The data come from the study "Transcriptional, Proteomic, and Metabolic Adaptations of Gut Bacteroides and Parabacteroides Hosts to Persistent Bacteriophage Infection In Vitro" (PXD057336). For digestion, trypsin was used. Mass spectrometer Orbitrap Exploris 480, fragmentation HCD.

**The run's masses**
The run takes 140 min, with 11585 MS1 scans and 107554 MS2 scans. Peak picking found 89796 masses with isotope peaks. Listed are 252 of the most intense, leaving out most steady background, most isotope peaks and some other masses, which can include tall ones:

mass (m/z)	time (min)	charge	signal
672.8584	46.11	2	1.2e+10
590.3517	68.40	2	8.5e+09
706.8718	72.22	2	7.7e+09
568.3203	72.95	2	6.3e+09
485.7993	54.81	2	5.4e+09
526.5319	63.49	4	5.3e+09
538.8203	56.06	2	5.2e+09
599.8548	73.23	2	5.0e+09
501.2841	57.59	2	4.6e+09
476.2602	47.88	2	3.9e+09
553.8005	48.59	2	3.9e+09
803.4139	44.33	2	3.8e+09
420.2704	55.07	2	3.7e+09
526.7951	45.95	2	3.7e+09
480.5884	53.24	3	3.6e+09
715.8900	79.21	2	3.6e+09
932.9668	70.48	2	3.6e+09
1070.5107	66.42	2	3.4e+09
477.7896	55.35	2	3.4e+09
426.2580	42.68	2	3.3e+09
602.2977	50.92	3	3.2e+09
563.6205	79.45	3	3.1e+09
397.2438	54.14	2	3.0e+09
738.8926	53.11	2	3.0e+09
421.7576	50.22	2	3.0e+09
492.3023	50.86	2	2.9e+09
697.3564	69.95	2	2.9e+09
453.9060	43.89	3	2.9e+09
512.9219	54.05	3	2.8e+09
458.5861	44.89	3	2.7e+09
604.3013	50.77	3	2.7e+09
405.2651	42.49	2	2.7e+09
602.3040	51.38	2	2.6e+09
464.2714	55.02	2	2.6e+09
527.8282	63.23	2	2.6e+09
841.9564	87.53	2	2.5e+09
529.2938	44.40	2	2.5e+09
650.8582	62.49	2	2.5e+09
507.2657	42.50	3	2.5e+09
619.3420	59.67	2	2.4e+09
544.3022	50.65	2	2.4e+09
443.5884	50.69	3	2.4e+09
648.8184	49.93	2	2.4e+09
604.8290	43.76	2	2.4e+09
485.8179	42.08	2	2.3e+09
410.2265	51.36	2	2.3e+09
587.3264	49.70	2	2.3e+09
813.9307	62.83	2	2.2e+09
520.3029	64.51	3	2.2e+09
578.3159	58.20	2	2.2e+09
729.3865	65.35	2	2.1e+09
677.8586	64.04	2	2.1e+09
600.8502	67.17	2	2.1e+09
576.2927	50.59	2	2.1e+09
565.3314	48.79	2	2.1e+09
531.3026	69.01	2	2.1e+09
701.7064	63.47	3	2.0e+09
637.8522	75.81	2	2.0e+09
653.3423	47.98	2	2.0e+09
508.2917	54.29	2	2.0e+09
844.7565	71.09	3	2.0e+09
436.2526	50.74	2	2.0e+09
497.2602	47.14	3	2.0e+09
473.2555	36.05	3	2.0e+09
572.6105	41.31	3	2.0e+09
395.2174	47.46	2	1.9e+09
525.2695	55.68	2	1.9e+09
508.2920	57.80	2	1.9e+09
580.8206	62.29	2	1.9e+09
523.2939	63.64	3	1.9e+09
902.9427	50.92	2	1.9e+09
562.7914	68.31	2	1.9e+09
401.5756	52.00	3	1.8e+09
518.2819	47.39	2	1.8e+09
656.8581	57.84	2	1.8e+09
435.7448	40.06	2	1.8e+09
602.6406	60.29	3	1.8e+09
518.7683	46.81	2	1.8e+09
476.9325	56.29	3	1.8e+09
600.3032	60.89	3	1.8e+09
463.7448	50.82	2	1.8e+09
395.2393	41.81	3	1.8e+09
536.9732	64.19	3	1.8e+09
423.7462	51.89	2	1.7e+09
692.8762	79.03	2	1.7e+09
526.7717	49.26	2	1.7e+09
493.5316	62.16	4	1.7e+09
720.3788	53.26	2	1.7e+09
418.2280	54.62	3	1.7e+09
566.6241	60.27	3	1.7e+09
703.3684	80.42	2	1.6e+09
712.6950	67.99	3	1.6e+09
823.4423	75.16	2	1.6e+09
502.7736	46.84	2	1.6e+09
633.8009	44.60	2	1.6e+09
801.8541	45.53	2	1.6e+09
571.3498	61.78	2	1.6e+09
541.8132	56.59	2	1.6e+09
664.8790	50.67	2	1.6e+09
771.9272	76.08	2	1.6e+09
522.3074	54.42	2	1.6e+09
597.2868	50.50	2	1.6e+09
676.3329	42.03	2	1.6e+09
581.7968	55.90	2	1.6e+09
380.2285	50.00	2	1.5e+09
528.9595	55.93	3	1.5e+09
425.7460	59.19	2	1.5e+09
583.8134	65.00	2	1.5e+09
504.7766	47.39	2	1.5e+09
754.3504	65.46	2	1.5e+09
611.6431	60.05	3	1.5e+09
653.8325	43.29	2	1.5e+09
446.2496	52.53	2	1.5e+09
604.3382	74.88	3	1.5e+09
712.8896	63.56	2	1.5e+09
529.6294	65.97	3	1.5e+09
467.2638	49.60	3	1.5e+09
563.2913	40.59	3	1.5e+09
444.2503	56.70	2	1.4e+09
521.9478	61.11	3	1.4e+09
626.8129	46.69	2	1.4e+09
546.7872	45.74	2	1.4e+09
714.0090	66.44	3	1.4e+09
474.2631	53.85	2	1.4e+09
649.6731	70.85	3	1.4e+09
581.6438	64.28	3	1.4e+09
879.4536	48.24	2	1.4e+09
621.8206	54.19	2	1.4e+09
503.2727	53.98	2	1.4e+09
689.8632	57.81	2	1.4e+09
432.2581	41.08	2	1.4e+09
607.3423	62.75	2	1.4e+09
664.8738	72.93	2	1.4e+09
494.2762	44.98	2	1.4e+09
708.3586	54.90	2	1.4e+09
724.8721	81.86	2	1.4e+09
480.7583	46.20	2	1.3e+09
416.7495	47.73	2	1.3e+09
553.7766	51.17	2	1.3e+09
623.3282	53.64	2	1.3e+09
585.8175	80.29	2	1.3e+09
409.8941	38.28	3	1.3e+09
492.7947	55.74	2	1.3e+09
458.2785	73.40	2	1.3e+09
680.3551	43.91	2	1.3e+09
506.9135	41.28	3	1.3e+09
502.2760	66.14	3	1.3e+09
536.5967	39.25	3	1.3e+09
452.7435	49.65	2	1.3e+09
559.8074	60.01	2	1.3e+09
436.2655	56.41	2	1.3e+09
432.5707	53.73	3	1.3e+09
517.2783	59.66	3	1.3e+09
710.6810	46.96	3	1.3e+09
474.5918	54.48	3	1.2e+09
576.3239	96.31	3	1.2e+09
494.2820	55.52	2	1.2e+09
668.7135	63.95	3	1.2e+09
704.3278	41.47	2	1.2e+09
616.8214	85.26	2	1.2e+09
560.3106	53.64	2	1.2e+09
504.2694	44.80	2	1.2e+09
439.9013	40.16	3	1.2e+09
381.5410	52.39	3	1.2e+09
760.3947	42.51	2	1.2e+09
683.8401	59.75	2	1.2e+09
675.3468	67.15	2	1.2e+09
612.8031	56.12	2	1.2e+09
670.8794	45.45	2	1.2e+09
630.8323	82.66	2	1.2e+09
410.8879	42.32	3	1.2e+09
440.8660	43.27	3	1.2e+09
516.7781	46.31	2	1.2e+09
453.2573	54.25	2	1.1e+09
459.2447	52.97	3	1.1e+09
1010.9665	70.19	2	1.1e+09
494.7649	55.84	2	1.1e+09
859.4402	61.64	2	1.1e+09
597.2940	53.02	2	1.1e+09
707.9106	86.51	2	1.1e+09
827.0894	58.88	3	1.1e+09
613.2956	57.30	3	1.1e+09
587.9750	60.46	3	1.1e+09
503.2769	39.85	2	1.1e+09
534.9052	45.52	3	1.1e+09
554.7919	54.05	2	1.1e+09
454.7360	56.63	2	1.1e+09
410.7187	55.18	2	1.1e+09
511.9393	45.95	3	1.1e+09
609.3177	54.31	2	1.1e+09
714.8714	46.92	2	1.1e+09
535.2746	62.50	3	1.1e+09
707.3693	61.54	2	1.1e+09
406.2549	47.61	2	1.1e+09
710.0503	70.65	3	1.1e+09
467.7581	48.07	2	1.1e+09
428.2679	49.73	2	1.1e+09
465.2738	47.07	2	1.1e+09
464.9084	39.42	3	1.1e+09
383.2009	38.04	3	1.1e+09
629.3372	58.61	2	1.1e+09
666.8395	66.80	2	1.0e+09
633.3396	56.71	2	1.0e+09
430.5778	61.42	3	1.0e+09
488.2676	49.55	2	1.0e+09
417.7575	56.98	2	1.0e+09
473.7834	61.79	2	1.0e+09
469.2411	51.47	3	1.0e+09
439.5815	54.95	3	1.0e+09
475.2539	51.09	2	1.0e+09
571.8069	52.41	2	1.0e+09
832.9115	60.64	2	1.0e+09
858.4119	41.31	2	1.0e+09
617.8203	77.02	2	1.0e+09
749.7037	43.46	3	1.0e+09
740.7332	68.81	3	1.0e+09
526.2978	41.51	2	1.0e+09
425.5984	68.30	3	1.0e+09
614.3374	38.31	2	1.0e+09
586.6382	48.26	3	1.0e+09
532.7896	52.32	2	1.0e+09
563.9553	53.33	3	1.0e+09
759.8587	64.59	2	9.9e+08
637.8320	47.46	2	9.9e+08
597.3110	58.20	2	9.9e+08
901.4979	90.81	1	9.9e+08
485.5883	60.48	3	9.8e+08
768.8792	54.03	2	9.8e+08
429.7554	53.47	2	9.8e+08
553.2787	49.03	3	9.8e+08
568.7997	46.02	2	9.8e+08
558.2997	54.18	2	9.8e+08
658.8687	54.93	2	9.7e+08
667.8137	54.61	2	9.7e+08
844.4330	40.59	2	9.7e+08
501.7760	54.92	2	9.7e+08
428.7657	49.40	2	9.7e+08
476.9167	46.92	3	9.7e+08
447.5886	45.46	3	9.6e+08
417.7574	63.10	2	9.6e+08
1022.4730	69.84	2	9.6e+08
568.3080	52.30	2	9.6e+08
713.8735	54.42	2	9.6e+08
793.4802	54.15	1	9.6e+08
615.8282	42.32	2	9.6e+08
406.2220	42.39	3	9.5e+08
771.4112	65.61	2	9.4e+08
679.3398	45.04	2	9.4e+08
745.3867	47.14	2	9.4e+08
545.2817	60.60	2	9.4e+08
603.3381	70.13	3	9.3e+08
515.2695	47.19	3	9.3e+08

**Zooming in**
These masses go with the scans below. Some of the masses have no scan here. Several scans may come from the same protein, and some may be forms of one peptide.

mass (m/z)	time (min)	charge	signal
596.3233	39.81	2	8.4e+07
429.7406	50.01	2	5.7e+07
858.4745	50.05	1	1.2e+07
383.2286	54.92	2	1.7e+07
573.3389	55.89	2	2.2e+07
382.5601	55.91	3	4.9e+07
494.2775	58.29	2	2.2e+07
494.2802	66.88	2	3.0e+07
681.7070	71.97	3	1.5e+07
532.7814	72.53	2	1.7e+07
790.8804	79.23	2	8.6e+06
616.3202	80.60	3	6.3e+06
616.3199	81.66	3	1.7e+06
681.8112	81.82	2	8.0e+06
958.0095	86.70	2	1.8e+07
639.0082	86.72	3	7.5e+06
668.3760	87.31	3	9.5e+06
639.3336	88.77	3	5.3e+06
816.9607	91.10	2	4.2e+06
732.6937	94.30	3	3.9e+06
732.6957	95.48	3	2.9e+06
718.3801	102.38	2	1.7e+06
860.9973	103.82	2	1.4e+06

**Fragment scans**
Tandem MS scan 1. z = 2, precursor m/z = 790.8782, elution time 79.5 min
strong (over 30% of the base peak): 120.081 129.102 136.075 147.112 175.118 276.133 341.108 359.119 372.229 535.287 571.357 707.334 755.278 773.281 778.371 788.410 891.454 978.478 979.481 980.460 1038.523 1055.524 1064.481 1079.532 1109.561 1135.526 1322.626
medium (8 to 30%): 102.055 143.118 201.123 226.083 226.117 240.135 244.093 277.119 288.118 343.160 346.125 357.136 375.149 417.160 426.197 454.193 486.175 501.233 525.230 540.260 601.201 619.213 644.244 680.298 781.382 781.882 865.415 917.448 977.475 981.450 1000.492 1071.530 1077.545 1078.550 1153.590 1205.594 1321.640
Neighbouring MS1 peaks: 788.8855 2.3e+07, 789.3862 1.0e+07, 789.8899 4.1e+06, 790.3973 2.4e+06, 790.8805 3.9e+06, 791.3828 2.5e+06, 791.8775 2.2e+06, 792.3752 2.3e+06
Assignments: y1 at 147.112; y4 at 535.287; y6 at 707.334; y7 at 778.371; y8 at 891.454; y9 at 1038.523; y10 at 1109.561; b2 at 244.093; b3 at 359.119; y1-H2O at 129.102; b2-H2O at 226.083; b3-H2O at 341.108; b4-H2O at 454.193; b5-H2O at 525.230; a1 at 102.055; precursor-H2O++ at 781.882; internal PQ at 226.117; internal NDI at 343.160; imm. F at 120.081; imm. Y at 136.075
Peptide call: ENDIAFLAGDYPQK
Confidence: 0.90
Looks chimeric with: GIFQAM(ox)EGC(cam)PVTVR, charge 2, m/z 790.88; its peaks: y1 at 175.118; y5 at 571.357; y7 at 788.410; y8 at 917.448; y9 at 1064.481; y10 at 1135.526

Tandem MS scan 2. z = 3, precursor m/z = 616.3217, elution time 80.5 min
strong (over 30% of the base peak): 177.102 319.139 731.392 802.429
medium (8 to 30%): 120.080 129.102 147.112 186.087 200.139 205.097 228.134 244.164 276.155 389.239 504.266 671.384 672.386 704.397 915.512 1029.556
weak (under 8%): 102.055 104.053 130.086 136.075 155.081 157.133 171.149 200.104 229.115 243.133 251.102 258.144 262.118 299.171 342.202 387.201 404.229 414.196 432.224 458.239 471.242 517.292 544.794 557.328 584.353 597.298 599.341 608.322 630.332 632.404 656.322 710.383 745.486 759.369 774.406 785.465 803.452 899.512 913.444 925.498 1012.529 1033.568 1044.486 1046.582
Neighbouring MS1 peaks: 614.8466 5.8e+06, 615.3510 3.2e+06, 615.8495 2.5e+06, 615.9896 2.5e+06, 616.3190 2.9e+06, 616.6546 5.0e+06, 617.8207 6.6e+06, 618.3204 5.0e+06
Assignments: y1 at 147.112; y2 at 244.164; y5 at 557.328; y6 at 704.397; y10++ at 544.794; b5 at 630.332; b6 at 759.369; b8 at 913.444; b9 at 1044.486; y1-H2O at 129.102; y1-NH3 at 130.086; imm. E at 102.055; imm. M at 104.053; imm. F at 120.080
Peptide call: MKQELEPGMVFALEPK
Confidence: 0.99

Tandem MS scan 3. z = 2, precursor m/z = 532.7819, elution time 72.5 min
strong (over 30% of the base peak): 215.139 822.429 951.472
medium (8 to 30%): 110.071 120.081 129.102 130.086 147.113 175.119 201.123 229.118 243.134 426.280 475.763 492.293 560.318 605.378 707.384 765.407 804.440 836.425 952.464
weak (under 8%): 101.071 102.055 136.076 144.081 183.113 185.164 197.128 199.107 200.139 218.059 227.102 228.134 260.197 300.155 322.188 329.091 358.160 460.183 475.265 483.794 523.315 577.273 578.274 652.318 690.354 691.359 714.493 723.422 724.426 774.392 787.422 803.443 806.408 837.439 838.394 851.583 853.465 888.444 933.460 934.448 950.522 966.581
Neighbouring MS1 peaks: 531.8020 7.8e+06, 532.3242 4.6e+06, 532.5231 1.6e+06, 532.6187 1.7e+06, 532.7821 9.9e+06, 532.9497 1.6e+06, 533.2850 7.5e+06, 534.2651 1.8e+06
Assignments: y1 at 175.119; y2 at 322.188; y4 at 492.293; y5 at 605.378; y6 at 765.407; y7 at 822.429; y8 at 951.472; b2 at 243.134; b3 at 300.155; b4 at 460.183; y4-NH3 at 475.265; y8-H2O at 933.460; y8-NH3 at 934.448; a2 at 215.139; internal GC(cam) at 218.059; imm. E at 102.055; imm. F at 120.081
Peptide call: LEGC(cam)LGIFR
Confidence: 0.99
Looks chimeric with: DLEFGTGGLR, charge 2, m/z 532.77; its peaks: b2 at 229.118; b3 at 358.160; y6 at 560.318; y7 at 707.384; y8 at 836.425

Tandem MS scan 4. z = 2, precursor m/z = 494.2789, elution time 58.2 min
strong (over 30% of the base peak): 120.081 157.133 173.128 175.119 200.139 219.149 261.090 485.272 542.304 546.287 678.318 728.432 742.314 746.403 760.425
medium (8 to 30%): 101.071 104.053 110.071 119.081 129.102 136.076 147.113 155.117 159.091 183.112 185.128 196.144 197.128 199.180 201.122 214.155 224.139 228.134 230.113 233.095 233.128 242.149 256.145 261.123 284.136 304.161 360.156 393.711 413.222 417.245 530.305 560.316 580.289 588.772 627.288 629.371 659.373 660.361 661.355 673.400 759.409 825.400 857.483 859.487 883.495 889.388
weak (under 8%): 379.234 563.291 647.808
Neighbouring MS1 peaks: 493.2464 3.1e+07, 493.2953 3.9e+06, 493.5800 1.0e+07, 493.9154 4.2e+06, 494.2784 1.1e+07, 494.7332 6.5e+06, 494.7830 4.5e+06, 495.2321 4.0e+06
Assignments: y1 at 175.119; y2 at 304.161; y3 at 417.245; y4 at 546.287; y5 at 659.373; y6 at 746.403; y7 at 859.487; b2 at 242.149; b2-H2O at 224.139; a1 at 101.071; a2 at 214.155; precursor-H2O++ at 485.272
Peptide call: QLSIEIER
Confidence: 0.99
Looks chimeric with: MEVVNALGR, charge 2, m/z 494.76; its peaks: b2 at 261.090; b3 at 360.156; y5 at 530.305; y6 at 629.371; y8 at 857.483

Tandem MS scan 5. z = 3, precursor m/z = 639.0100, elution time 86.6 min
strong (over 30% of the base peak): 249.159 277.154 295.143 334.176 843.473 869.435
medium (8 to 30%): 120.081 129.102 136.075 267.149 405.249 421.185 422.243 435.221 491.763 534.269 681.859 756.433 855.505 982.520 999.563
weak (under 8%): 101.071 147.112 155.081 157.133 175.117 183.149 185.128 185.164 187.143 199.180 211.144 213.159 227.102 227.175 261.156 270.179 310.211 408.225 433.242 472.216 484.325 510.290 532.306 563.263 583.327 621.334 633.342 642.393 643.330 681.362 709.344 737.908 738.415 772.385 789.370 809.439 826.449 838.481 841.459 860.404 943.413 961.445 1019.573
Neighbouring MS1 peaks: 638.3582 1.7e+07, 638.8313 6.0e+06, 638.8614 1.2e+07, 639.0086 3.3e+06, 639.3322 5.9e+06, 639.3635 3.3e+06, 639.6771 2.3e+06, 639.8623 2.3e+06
Assignments: y1 at 175.117; y4 at 484.325; y6 at 642.393; y7 at 756.433; y8 at 855.505; b2 at 185.128; b5 at 563.263; b7 at 789.370; b8 at 860.404; b9 at 961.445; y7-H2O at 738.415; y8-NH3 at 838.481; a2 at 157.133; precursor-NH3+++ at 633.342; imm. F at 120.081
Peptide call: LAAC(cam)FPEATVVNGTPVIR
Confidence: 0.90
Looks chimeric with: YLGVPLVLC(cam)NK, charge 2, m/z 638.36; its peaks: y1 at 147.112; y2 at 261.156; b2 at 277.154; b3 at 334.176; y3 at 421.185; b4 at 433.242; y4 at 534.269; y7 at 843.473; y9 at 999.563

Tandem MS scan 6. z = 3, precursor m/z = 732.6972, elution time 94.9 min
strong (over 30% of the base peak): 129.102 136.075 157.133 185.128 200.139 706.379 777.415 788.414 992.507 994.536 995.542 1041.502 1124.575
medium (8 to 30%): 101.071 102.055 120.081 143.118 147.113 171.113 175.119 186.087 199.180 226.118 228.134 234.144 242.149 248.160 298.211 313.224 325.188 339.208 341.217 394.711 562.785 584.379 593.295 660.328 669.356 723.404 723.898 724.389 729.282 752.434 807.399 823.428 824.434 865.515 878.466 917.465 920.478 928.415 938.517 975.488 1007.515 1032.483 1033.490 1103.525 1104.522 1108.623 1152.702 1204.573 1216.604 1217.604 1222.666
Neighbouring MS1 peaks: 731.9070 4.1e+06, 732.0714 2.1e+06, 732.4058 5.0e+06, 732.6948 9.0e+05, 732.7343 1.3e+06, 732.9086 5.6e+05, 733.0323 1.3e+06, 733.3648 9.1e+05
Assignments: y1 at 147.113; y2 at 248.160; y5 at 593.295; y6 at 706.379; y7 at 777.415; y8 at 878.466; y9 at 992.507; b2 at 200.139; b9 at 928.415; b10 at 1041.502; b11 at 1204.573; y1-H2O at 129.102; y9-NH3 at 975.488; internal PGA at 226.118; internal GAV at 228.134; internal PGAV at 325.188; imm. E at 102.055; imm. Y at 136.075
Peptide call: AKPGAVC(cam)EDLYNTAIDMVTK
Confidence: 0.99

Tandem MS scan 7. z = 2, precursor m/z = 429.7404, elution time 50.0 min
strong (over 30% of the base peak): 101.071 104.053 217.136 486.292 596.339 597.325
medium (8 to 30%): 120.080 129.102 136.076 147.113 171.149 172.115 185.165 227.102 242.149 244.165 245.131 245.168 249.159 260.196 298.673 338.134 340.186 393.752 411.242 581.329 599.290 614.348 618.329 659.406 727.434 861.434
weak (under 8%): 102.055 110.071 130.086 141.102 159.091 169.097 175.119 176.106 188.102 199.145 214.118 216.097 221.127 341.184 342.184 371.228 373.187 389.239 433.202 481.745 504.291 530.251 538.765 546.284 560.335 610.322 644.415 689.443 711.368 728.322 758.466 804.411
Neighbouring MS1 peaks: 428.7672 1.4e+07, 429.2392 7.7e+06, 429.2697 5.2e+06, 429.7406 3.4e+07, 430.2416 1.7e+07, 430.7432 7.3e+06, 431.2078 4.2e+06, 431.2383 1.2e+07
Assignments: y1 at 147.113; y2 at 260.196; y3 at 389.239; y4 at 486.292; y5 at 614.348; y6 at 727.434; b2 at 245.131; b3 at 373.187; b5 at 599.290; y1-H2O at 129.102; y1-NH3 at 130.086; y3-H2O at 371.228; y5-H2O at 596.339; y5-NH3 at 597.325; y5-H2O++ at 298.673; a2 at 217.136; internal PE at 227.102; internal LQ at 242.149; internal PEL at 340.186; imm. Q at 101.071; imm. E at 102.055; imm. M at 104.053
Peptide call: MLQPELK
Confidence: 0.99

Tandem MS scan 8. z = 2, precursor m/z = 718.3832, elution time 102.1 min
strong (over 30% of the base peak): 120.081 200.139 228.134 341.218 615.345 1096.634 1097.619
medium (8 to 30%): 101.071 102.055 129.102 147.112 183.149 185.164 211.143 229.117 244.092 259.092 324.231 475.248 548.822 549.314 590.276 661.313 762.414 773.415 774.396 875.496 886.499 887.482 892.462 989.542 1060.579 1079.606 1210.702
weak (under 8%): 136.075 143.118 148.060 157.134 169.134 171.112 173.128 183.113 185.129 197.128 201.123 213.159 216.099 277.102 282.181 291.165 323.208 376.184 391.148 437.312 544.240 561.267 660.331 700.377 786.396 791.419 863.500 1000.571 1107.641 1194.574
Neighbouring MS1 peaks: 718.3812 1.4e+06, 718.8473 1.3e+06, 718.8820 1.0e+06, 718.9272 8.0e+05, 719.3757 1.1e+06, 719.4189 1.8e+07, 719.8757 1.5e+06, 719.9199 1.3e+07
Assignments: y1 at 147.112; y3 at 291.165; y6 at 615.345; y7 at 762.414; y8 at 875.496; y9 at 989.542; y10 at 1060.579; b2 at 229.117; b3 at 376.184; b5 at 561.267; y1-H2O at 129.102; b5-NH3 at 544.240; a2 at 201.123; imm. Q at 101.071; imm. F at 120.081
Peptide call: IDFANLFPQVSGK
Confidence: 0.99

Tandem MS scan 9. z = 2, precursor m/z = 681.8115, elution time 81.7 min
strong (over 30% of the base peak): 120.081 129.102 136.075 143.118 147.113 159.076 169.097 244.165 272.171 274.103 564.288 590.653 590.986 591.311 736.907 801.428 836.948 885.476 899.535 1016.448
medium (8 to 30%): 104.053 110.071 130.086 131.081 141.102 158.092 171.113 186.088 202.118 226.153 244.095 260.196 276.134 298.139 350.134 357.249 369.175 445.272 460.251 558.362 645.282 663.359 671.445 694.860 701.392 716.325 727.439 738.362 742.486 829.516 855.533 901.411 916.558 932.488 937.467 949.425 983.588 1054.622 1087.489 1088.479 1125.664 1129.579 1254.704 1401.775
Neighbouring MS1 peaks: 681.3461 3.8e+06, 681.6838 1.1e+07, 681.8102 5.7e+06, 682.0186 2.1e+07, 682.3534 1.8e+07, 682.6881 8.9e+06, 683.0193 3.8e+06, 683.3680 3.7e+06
Assignments: y1 at 147.113; y5 at 460.251; y7 at 738.362; y9 at 1016.448; y10 at 1087.489; b3 at 276.134; y1-H2O at 129.102; y1-NH3 at 130.086; imm. M at 104.053; imm. F at 120.081; imm. Y at 136.075
Peptide call: AGFADYFMGAGQK
Confidence: 0.99
Looks chimeric with: TGDPAEAFEAAQKLQELPK, charge 3, m/z 681.69; its peaks: b2 at 159.076; y2 at 244.165; b3 at 274.103; y3 at 357.249; y6 at 727.439; y7 at 855.533; y8 at 983.588; y9 at 1054.622; y10 at 1125.664; y11 at 1254.704; y12 at 1401.775

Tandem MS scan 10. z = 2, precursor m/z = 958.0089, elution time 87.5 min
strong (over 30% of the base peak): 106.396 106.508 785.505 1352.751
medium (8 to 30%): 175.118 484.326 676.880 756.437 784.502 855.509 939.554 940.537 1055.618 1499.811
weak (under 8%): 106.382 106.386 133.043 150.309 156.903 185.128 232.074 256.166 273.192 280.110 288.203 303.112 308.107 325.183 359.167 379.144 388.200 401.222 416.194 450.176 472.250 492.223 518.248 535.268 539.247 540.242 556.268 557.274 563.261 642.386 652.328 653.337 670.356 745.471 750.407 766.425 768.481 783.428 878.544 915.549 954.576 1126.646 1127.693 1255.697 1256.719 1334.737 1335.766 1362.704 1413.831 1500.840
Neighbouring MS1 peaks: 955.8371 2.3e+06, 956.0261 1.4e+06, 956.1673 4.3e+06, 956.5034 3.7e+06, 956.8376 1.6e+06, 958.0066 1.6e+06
The same neutral mass as scan 5, at another charge. Recurring here: scan 5's b2, b5, y1, y4, y6, y7 and y8.
Assignments: y1 at 175.118; y2 at 288.203; y4 at 484.326; y6 at 642.386; y7 at 756.437; y8 at 855.509; y9 at 954.576; y10 at 1055.618; y11 at 1126.646; y12 at 1255.697; y13 at 1352.751; y13++ at 676.880; y14 at 1499.811; y14++ at 750.407; b2 at 185.128; b3 at 256.166; b4 at 416.194; b5 at 563.261; y13-H2O at 1334.737; a4 at 388.200; a5 at 535.268; internal AAC(cam) at 303.112; internal AC(cam)F at 379.144; internal AAC(cam)F at 450.176; imm. C(cam) at 133.043
Peptide call: LAAC(cam)FPEATVVNGTPVIR
Confidence: 0.99

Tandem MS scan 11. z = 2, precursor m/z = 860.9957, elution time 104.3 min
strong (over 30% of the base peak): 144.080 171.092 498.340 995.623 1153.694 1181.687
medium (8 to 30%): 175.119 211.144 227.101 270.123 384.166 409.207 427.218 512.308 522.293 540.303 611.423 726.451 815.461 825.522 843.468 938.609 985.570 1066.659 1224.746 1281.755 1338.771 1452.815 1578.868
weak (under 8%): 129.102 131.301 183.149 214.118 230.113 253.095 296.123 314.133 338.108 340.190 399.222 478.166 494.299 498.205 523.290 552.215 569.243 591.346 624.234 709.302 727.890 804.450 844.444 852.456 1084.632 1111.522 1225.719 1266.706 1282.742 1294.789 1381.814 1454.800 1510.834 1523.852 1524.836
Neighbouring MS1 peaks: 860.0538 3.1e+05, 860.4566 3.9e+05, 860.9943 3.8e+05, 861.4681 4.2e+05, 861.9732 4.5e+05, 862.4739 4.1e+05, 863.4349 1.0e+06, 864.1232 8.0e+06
Assignments: y1 at 175.119; y7 at 815.461; y9 at 985.570; y10 at 1084.632; y11 at 1181.687; y11++ at 591.346; y12 at 1294.789; y13 at 1381.814; y14 at 1510.834; y15++ at 804.450; b2 at 211.144; b3 at 340.190; b4 at 427.218; b5 at 540.303; b4-H2O at 409.207; b5-H2O at 522.293; a2 at 183.149; a4 at 399.222; a5 at 512.308; internal PES-H2O at 296.123; internal PES at 314.133
Peptide call: LPESLPVGLPSTLLER
Confidence: 0.99

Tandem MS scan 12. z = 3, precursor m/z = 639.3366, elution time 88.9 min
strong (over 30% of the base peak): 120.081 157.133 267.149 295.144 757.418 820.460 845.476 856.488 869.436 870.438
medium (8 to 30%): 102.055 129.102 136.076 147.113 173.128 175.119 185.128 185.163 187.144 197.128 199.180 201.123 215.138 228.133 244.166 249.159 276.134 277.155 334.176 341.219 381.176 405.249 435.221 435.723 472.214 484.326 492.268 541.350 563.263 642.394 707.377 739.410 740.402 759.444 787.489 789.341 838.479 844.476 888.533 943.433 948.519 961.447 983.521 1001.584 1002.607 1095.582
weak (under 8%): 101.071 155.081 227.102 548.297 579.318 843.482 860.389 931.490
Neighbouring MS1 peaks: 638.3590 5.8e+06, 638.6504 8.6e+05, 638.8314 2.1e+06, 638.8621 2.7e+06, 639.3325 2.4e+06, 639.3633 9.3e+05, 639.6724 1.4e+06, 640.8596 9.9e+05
Compared with scan 5, the neutral mass is about 0.98 Da heavier. Recurring here: scan 5's b2, b5, b8, b9, y1, y4 and y6. Moved by the same mass: that scan's y7 to 757.418, y8 to 856.488.
Assignments: y1 at 175.119; y4 at 484.326; y6 at 642.394; y7 at 757.418; y8 at 856.488; b2 at 185.128; b5 at 563.263; b8 at 860.389; b9 at 961.447; y7-H2O at 739.410; y7-NH3 at 740.402; y8-H2O at 838.479; b9-H2O at 943.433; a2 at 157.133; imm. E at 102.055; imm. F at 120.081
Peptide call: LAAC(cam)FPEATVVN(deam)GTPVIR
Confidence: 0.98

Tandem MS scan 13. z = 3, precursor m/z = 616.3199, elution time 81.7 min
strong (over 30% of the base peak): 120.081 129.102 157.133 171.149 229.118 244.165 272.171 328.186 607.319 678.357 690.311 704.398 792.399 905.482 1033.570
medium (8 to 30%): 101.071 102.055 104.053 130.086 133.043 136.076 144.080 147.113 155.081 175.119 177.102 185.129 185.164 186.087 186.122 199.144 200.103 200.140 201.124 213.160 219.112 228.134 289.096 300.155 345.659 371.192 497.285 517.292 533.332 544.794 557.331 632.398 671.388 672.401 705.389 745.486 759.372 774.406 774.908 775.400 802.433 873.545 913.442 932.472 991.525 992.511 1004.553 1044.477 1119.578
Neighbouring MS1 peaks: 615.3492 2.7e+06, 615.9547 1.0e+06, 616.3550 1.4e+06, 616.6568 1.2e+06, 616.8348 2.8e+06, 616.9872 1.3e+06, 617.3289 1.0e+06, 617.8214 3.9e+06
The same precursor as scan 2. The peaks in common include that scan's b6, b8, b9, y1, y2, y5, y6 and y10++.
Assignments: y1 at 147.113; y2 at 244.165; y5 at 557.331; y6 at 704.398; y9 at 991.525; y10++ at 544.794; b6 at 759.372; b8 at 913.442; b9 at 1044.477; y1-H2O at 129.102; y1-NH3 at 130.086; imm. Q at 101.071; imm. E at 102.055; imm. M at 104.053; imm. F at 120.081
Peptide call: MKQELEPGMVFALEPK
Confidence: 0.99
Looks chimeric with: LDVLNAGEFVR, charge 2, m/z 616.83; its peaks: y1 at 175.119; b2 at 229.118; b3 at 328.186; y5 at 607.319; y6 at 678.357; y7 at 792.399; y8 at 905.482; y9 at 1004.553; y10 at 1119.578

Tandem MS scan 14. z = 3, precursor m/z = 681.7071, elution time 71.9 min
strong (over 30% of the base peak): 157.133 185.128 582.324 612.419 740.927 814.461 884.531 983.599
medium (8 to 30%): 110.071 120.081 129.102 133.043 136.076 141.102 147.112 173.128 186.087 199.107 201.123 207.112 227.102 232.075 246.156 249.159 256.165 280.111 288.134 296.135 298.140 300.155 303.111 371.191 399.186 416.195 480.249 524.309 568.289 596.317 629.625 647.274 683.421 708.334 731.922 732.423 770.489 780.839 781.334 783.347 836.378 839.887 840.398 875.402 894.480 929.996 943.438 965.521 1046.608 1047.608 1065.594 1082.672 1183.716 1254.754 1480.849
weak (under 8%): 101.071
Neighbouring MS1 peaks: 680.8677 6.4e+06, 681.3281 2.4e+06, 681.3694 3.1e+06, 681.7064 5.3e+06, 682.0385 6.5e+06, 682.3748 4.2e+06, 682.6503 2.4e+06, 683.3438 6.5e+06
Compared with scan 5, this peptide measures about 128.09 Da heavier. Recurring here: that scan's b2. Shifted by that mass: that scan's y4 to 612.419 (y5 here), y6 to 770.489 (y7 here), y7 to 884.531 (y8 here), y8 to 983.599 (y9 here).
Assignments: y1 at 147.112; y5 at 612.419; y7 at 770.489; y8 at 884.531; y9 at 983.599; y10 at 1082.672; y11 at 1183.716; y12 at 1254.754; y14 at 1480.849; y14++ at 740.927; y15++ at 814.461; y16++ at 894.480; y17++ at 929.996; y18++ at 965.521; b2 at 185.128; b3 at 256.165; b4 at 416.195; y1-H2O at 129.102; y14-H2O++ at 731.922; b9-H2O at 943.438; a2 at 157.133; internal TV-CO at 173.128; internal TP at 199.107; internal TV at 201.123; internal PE at 227.102; internal AC(cam) at 232.075; internal PEA at 298.140; internal AAC(cam) at 303.111; internal PEAT at 399.186; imm. F at 120.081; imm. C(cam) at 133.043; y14-H2O++ isotope at 732.423
Peptide call: LAAC(cam)FPEATVVNGTPVIRK
Confidence: 0.99

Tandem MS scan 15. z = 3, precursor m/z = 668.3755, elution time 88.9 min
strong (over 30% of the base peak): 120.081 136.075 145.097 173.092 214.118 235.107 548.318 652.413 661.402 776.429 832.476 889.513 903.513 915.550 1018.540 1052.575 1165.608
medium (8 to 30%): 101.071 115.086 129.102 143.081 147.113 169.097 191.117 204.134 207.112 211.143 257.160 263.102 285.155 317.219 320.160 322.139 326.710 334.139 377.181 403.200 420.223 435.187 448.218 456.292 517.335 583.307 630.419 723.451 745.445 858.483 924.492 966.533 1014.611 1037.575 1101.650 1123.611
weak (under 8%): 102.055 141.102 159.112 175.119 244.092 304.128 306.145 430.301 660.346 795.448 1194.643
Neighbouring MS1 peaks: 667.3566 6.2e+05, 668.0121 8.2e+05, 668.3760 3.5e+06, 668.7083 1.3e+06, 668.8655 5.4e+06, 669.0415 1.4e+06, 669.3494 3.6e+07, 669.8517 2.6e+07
Assignments: y1 at 175.119; y4 at 456.292; y6 at 652.413; y6++ at 326.710; y7 at 723.451; y9 at 966.533; b8 at 795.448; b9 at 924.492; b10 at 1037.575; imm. E at 102.055; imm. F at 120.081
Peptide call: FIGHGIGLEINEAPVLAPR
Confidence: 0.90

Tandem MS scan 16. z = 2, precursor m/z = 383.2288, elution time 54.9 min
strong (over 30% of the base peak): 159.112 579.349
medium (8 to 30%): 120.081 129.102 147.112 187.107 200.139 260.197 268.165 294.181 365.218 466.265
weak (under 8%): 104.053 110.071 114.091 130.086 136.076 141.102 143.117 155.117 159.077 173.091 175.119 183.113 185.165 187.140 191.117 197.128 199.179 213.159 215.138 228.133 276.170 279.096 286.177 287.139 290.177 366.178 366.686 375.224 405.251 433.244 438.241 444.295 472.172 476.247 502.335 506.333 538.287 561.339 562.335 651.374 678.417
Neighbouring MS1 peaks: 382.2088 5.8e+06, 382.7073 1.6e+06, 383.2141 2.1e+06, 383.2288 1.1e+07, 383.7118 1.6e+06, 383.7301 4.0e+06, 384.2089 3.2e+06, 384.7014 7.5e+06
Assignments: y1 at 147.112; y2 at 294.181; y3 at 365.218; y4 at 466.265; y5 at 579.349; y5++ at 290.177; y6 at 678.417; b2 at 187.107; y1-H2O at 129.102; y1-NH3 at 130.086; y2-H2O at 276.170; y5-H2O at 561.339; a2 at 159.112; internal TA at 173.091; internal VL-CO at 185.165; internal LT-H2O at 197.128; internal VL at 213.159; internal LT at 215.138; internal LTA-H2O at 268.165; internal LTA at 286.177; internal LTAF at 433.244; imm. F at 120.081
Peptide call: SVLTAFK
Confidence: 0.95

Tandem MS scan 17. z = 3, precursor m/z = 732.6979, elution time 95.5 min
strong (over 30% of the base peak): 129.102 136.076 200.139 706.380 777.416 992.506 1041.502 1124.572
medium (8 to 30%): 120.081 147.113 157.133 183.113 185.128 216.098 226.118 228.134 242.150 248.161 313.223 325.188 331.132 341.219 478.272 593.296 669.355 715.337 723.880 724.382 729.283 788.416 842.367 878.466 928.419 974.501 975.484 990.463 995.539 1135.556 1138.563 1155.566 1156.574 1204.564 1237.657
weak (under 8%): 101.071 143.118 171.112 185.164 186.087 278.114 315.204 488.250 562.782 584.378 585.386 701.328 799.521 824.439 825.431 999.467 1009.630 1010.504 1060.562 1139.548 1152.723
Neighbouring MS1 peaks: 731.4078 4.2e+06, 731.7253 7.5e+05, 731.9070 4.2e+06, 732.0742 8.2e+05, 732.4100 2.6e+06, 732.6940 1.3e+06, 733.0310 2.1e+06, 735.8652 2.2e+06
The same precursor as scan 6. The peaks in common include scan 6's b11, y1, y2, y5, y6, y7, y8 and y9.
Assignments: y1 at 147.113; y2 at 248.161; y4 at 478.272; y5 at 593.296; y6 at 706.380; y7 at 777.416; y8 at 878.466; y9 at 992.506; y10 at 1155.566; b2 at 200.139; b9 at 928.419; b10 at 1041.502; b11 at 1204.564; y1-H2O at 129.102; y9-H2O at 974.501; y9-NH3 at 975.484; y18-NH3++ at 990.463; b2-NH3 at 183.113; b13-H2O++ at 701.328; internal AV-CO at 143.118; internal AI-CO at 157.133; internal AV at 171.112; internal AI at 185.128; internal NT at 216.098; internal PGA at 226.118; internal GAV at 228.134; internal YN at 278.114; internal PGAV at 325.188; imm. Y at 136.076; y10 isotope at 1156.574
Peptide call: AKPGAVC(cam)EDLYNTAIDMVTK
Confidence: 0.90

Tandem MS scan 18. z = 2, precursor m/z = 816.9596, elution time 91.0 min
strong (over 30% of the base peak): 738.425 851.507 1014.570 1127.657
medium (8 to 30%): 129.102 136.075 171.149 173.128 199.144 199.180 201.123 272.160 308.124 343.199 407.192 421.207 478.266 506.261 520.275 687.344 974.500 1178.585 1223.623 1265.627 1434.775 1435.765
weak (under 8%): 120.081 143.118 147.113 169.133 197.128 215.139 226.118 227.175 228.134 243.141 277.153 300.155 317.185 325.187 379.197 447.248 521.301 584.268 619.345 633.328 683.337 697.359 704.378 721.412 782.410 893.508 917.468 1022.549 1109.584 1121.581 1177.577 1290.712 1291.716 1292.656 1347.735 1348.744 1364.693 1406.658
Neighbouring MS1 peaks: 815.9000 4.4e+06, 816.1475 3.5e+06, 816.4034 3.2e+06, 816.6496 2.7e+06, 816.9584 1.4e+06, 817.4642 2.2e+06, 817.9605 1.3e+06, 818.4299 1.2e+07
Assignments: y7 at 738.425; y8 at 851.507; y9 at 1014.570; y10 at 1127.657; y12 at 1347.735; y13 at 1434.775; b2 at 199.144; b4 at 343.199; b5 at 506.261; b6 at 619.345; b7 at 782.410; b12 at 1290.712; b4-H2O at 325.187; a2 at 171.149; a5 at 478.266; internal LN at 228.134; internal YL at 277.153; internal SGY at 308.124; internal VSGY at 407.192; internal SGYL at 421.207; imm. Y at 136.075; b12 isotope at 1291.716; y12 isotope at 1348.744
Peptide call: VVSGYLYLPLNAPAR
Confidence: 0.99

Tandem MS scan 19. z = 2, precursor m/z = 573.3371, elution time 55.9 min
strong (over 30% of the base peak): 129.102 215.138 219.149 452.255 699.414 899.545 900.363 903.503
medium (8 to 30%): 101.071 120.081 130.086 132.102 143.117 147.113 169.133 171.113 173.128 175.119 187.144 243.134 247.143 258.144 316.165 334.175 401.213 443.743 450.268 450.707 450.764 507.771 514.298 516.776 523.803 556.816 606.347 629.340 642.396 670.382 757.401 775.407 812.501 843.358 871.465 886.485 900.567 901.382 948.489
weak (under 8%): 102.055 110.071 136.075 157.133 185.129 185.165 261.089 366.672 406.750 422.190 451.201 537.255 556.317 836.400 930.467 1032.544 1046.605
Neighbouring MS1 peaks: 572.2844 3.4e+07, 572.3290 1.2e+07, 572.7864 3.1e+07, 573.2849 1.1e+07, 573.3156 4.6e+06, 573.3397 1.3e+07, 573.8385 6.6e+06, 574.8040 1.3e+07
Assignments: y1 at 175.119; y3 at 401.213; y4 at 514.298; y5 at 642.396; y6 at 699.414; y7 at 812.501; y7++ at 406.750; y8++ at 450.268; y9 at 1046.605; y9++ at 523.803; b2 at 247.143; b3 at 334.175; b3-H2O at 316.165; a2 at 219.149; internal SIG at 258.144; imm. E at 102.055; imm. F at 120.081
Peptide call: VFSIGKLPER
Confidence: 0.99

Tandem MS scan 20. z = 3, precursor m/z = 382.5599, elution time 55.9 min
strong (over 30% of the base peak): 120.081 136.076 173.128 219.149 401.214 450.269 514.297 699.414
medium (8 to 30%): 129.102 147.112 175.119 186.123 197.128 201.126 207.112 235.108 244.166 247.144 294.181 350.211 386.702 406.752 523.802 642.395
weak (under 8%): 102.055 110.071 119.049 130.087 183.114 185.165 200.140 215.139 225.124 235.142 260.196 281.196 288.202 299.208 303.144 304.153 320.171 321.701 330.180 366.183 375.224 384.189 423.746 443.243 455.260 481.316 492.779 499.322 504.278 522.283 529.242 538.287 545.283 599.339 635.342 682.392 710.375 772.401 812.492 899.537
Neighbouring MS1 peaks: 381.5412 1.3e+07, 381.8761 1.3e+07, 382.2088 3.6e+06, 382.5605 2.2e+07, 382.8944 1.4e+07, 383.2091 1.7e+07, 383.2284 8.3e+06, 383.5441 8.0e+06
Same neutral mass as scan 19, at another charge and at about the same time. Shared peaks include that scan's y3, y4, y5, y6, y7, y7++, y8++ and y9++.
Assignments: y1 at 175.119; y3 at 401.214; y4 at 514.297; y5 at 642.395; y5++ at 321.701; y6 at 699.414; y6++ at 350.211; y7 at 812.492; y7++ at 406.752; y8 at 899.537; y8++ at 450.269; y9++ at 523.802; b2 at 247.144; b5 at 504.278; y3-NH3 at 384.189; y6-NH3 at 682.392; a2 at 219.149; internal GK at 186.123; internal FS-CO at 207.112; internal FS at 235.108; internal IGK at 299.208; imm. E at 102.055; imm. F at 120.081
Peptide call: VFSIGKLPER
Confidence: 0.99

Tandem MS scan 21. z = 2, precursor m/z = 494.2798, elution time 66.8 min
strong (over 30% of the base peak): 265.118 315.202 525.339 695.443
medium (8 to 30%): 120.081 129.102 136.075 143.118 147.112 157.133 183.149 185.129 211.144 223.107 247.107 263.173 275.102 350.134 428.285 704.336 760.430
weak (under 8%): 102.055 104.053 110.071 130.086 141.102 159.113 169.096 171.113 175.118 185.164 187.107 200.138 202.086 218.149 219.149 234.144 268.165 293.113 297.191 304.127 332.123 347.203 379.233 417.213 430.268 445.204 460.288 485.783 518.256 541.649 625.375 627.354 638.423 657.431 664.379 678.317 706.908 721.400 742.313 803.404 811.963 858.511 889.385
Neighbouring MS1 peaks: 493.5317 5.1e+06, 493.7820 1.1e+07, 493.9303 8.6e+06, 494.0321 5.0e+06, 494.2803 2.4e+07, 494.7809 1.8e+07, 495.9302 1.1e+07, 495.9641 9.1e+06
Assignments: y1 at 147.112; y2 at 218.149; y3 at 315.202; y4 at 428.285; y5 at 525.339; y5++ at 263.173; y6 at 638.423; y7 at 695.443; y8 at 858.511; b2 at 293.113; b3 at 350.134; y1-H2O at 129.102; y1-NH3 at 130.086; y2-H2O at 200.138; y3-H2O at 297.191; b2-H2O at 275.102; b3-H2O at 332.123; b4-H2O at 445.204; a1 at 102.055; a2 at 265.118; internal PA-CO at 141.102; internal GL-CO at 143.118; internal PA at 169.096; internal GL at 171.113; internal LP-CO at 183.149; internal LP at 211.144; internal GLP at 268.165; internal PLPA at 379.233; imm. Y at 136.075
Peptide call: EYGLPLPAK
Confidence: 0.99
Looks chimeric with: KDGIVNMGGFIATR, charge 3, m/z 493.60; its peaks: y1 at 175.118; y3 at 347.203; y4 at 460.288; y6 at 664.379; y7 at 721.400

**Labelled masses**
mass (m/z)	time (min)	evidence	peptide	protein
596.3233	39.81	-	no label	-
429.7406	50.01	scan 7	MLQPELK	Aminopeptidase P family protein (A0AAQ0LL58)
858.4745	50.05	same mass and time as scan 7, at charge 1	MLQPELK	Aminopeptidase P family protein (A0AAQ0LL58)
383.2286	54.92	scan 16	SVLTAFK	TolC family protein (A0A414L316)
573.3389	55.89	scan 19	VFSIGKLPER	Aminopeptidase P family protein (A0AAQ0LL58)
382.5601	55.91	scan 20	VFSIGKLPER	Aminopeptidase P family protein (A0AAQ0LL58)
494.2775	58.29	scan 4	QLSIEIER	Aminopeptidase P family protein (A0AAQ0LL58)
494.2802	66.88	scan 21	EYGLPLPAK	Aminopeptidase P family protein (A0AAQ0LL58)
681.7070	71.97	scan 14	LAAC(cam)FPEATVVNGTPVIRK	Aminopeptidase P family protein (A0AAQ0LL58)
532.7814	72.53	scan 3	LEGC(cam)LGIFR	Aminopeptidase P family protein (A0AAQ0LL58)
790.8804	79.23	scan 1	ENDIAFLAGDYPQK	TolC family protein (A0A414L316)
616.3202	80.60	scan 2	MKQELEPGMVFALEPK	Aminopeptidase P family protein (A0AAQ0LL58)
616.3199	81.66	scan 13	MKQELEPGMVFALEPK	Aminopeptidase P family protein (A0AAQ0LL58)
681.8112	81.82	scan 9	AGFADYFMGAGQK	Aminopeptidase P family protein (A0AAQ0LL58)
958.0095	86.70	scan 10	LAAC(cam)FPEATVVNGTPVIR	Aminopeptidase P family protein (A0AAQ0LL58)
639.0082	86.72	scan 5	LAAC(cam)FPEATVVNGTPVIR	Aminopeptidase P family protein (A0AAQ0LL58)
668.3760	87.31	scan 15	FIGHGIGLEINEAPVLAPR	Aminopeptidase P family protein (A0AAQ0LL58)
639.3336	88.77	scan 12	LAAC(cam)FPEATVVN(deam)GTPVIR	Aminopeptidase P family protein (A0AAQ0LL58)
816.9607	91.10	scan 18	VVSGYLYLPLNAPAR	Aminopeptidase P family protein (A0AAQ0LL58)
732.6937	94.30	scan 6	AKPGAVC(cam)EDLYNTAIDMVTK	Aminopeptidase P family protein (A0AAQ0LL58)
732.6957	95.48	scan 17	AKPGAVC(cam)EDLYNTAIDMVTK	Aminopeptidase P family protein (A0AAQ0LL58)
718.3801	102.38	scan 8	IDFANLFPQVSGK	TolC family protein (A0A414L316)
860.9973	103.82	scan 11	LPESLPVGLPSTLLER	TolC family protein (A0A414L316)

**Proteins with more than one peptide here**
- Scans 1, 8, 11 and 16: 4 peptides of TolC family protein (DW712_19610, A0A414L316, Bacteroides intestinalis). These scans cover residues 92-104, 240-253, 265-280 and 368-374 of its 458 residues.
- Scans 2, 3, 4, 5, 6, 7, 9, 10, 12, 13, 14, 15, 17, 18, 19, 20 and 21: 12 peptides of Aminopeptidase P family protein (DWX27_17520, A0AAQ0LL58, Bacteroides intestinalis). These scans cover residues 1-7, 40-54, 83-91, 107-125, 164-171, 175-183, 254-263, 282-314 and 317-351 of its 386 residues.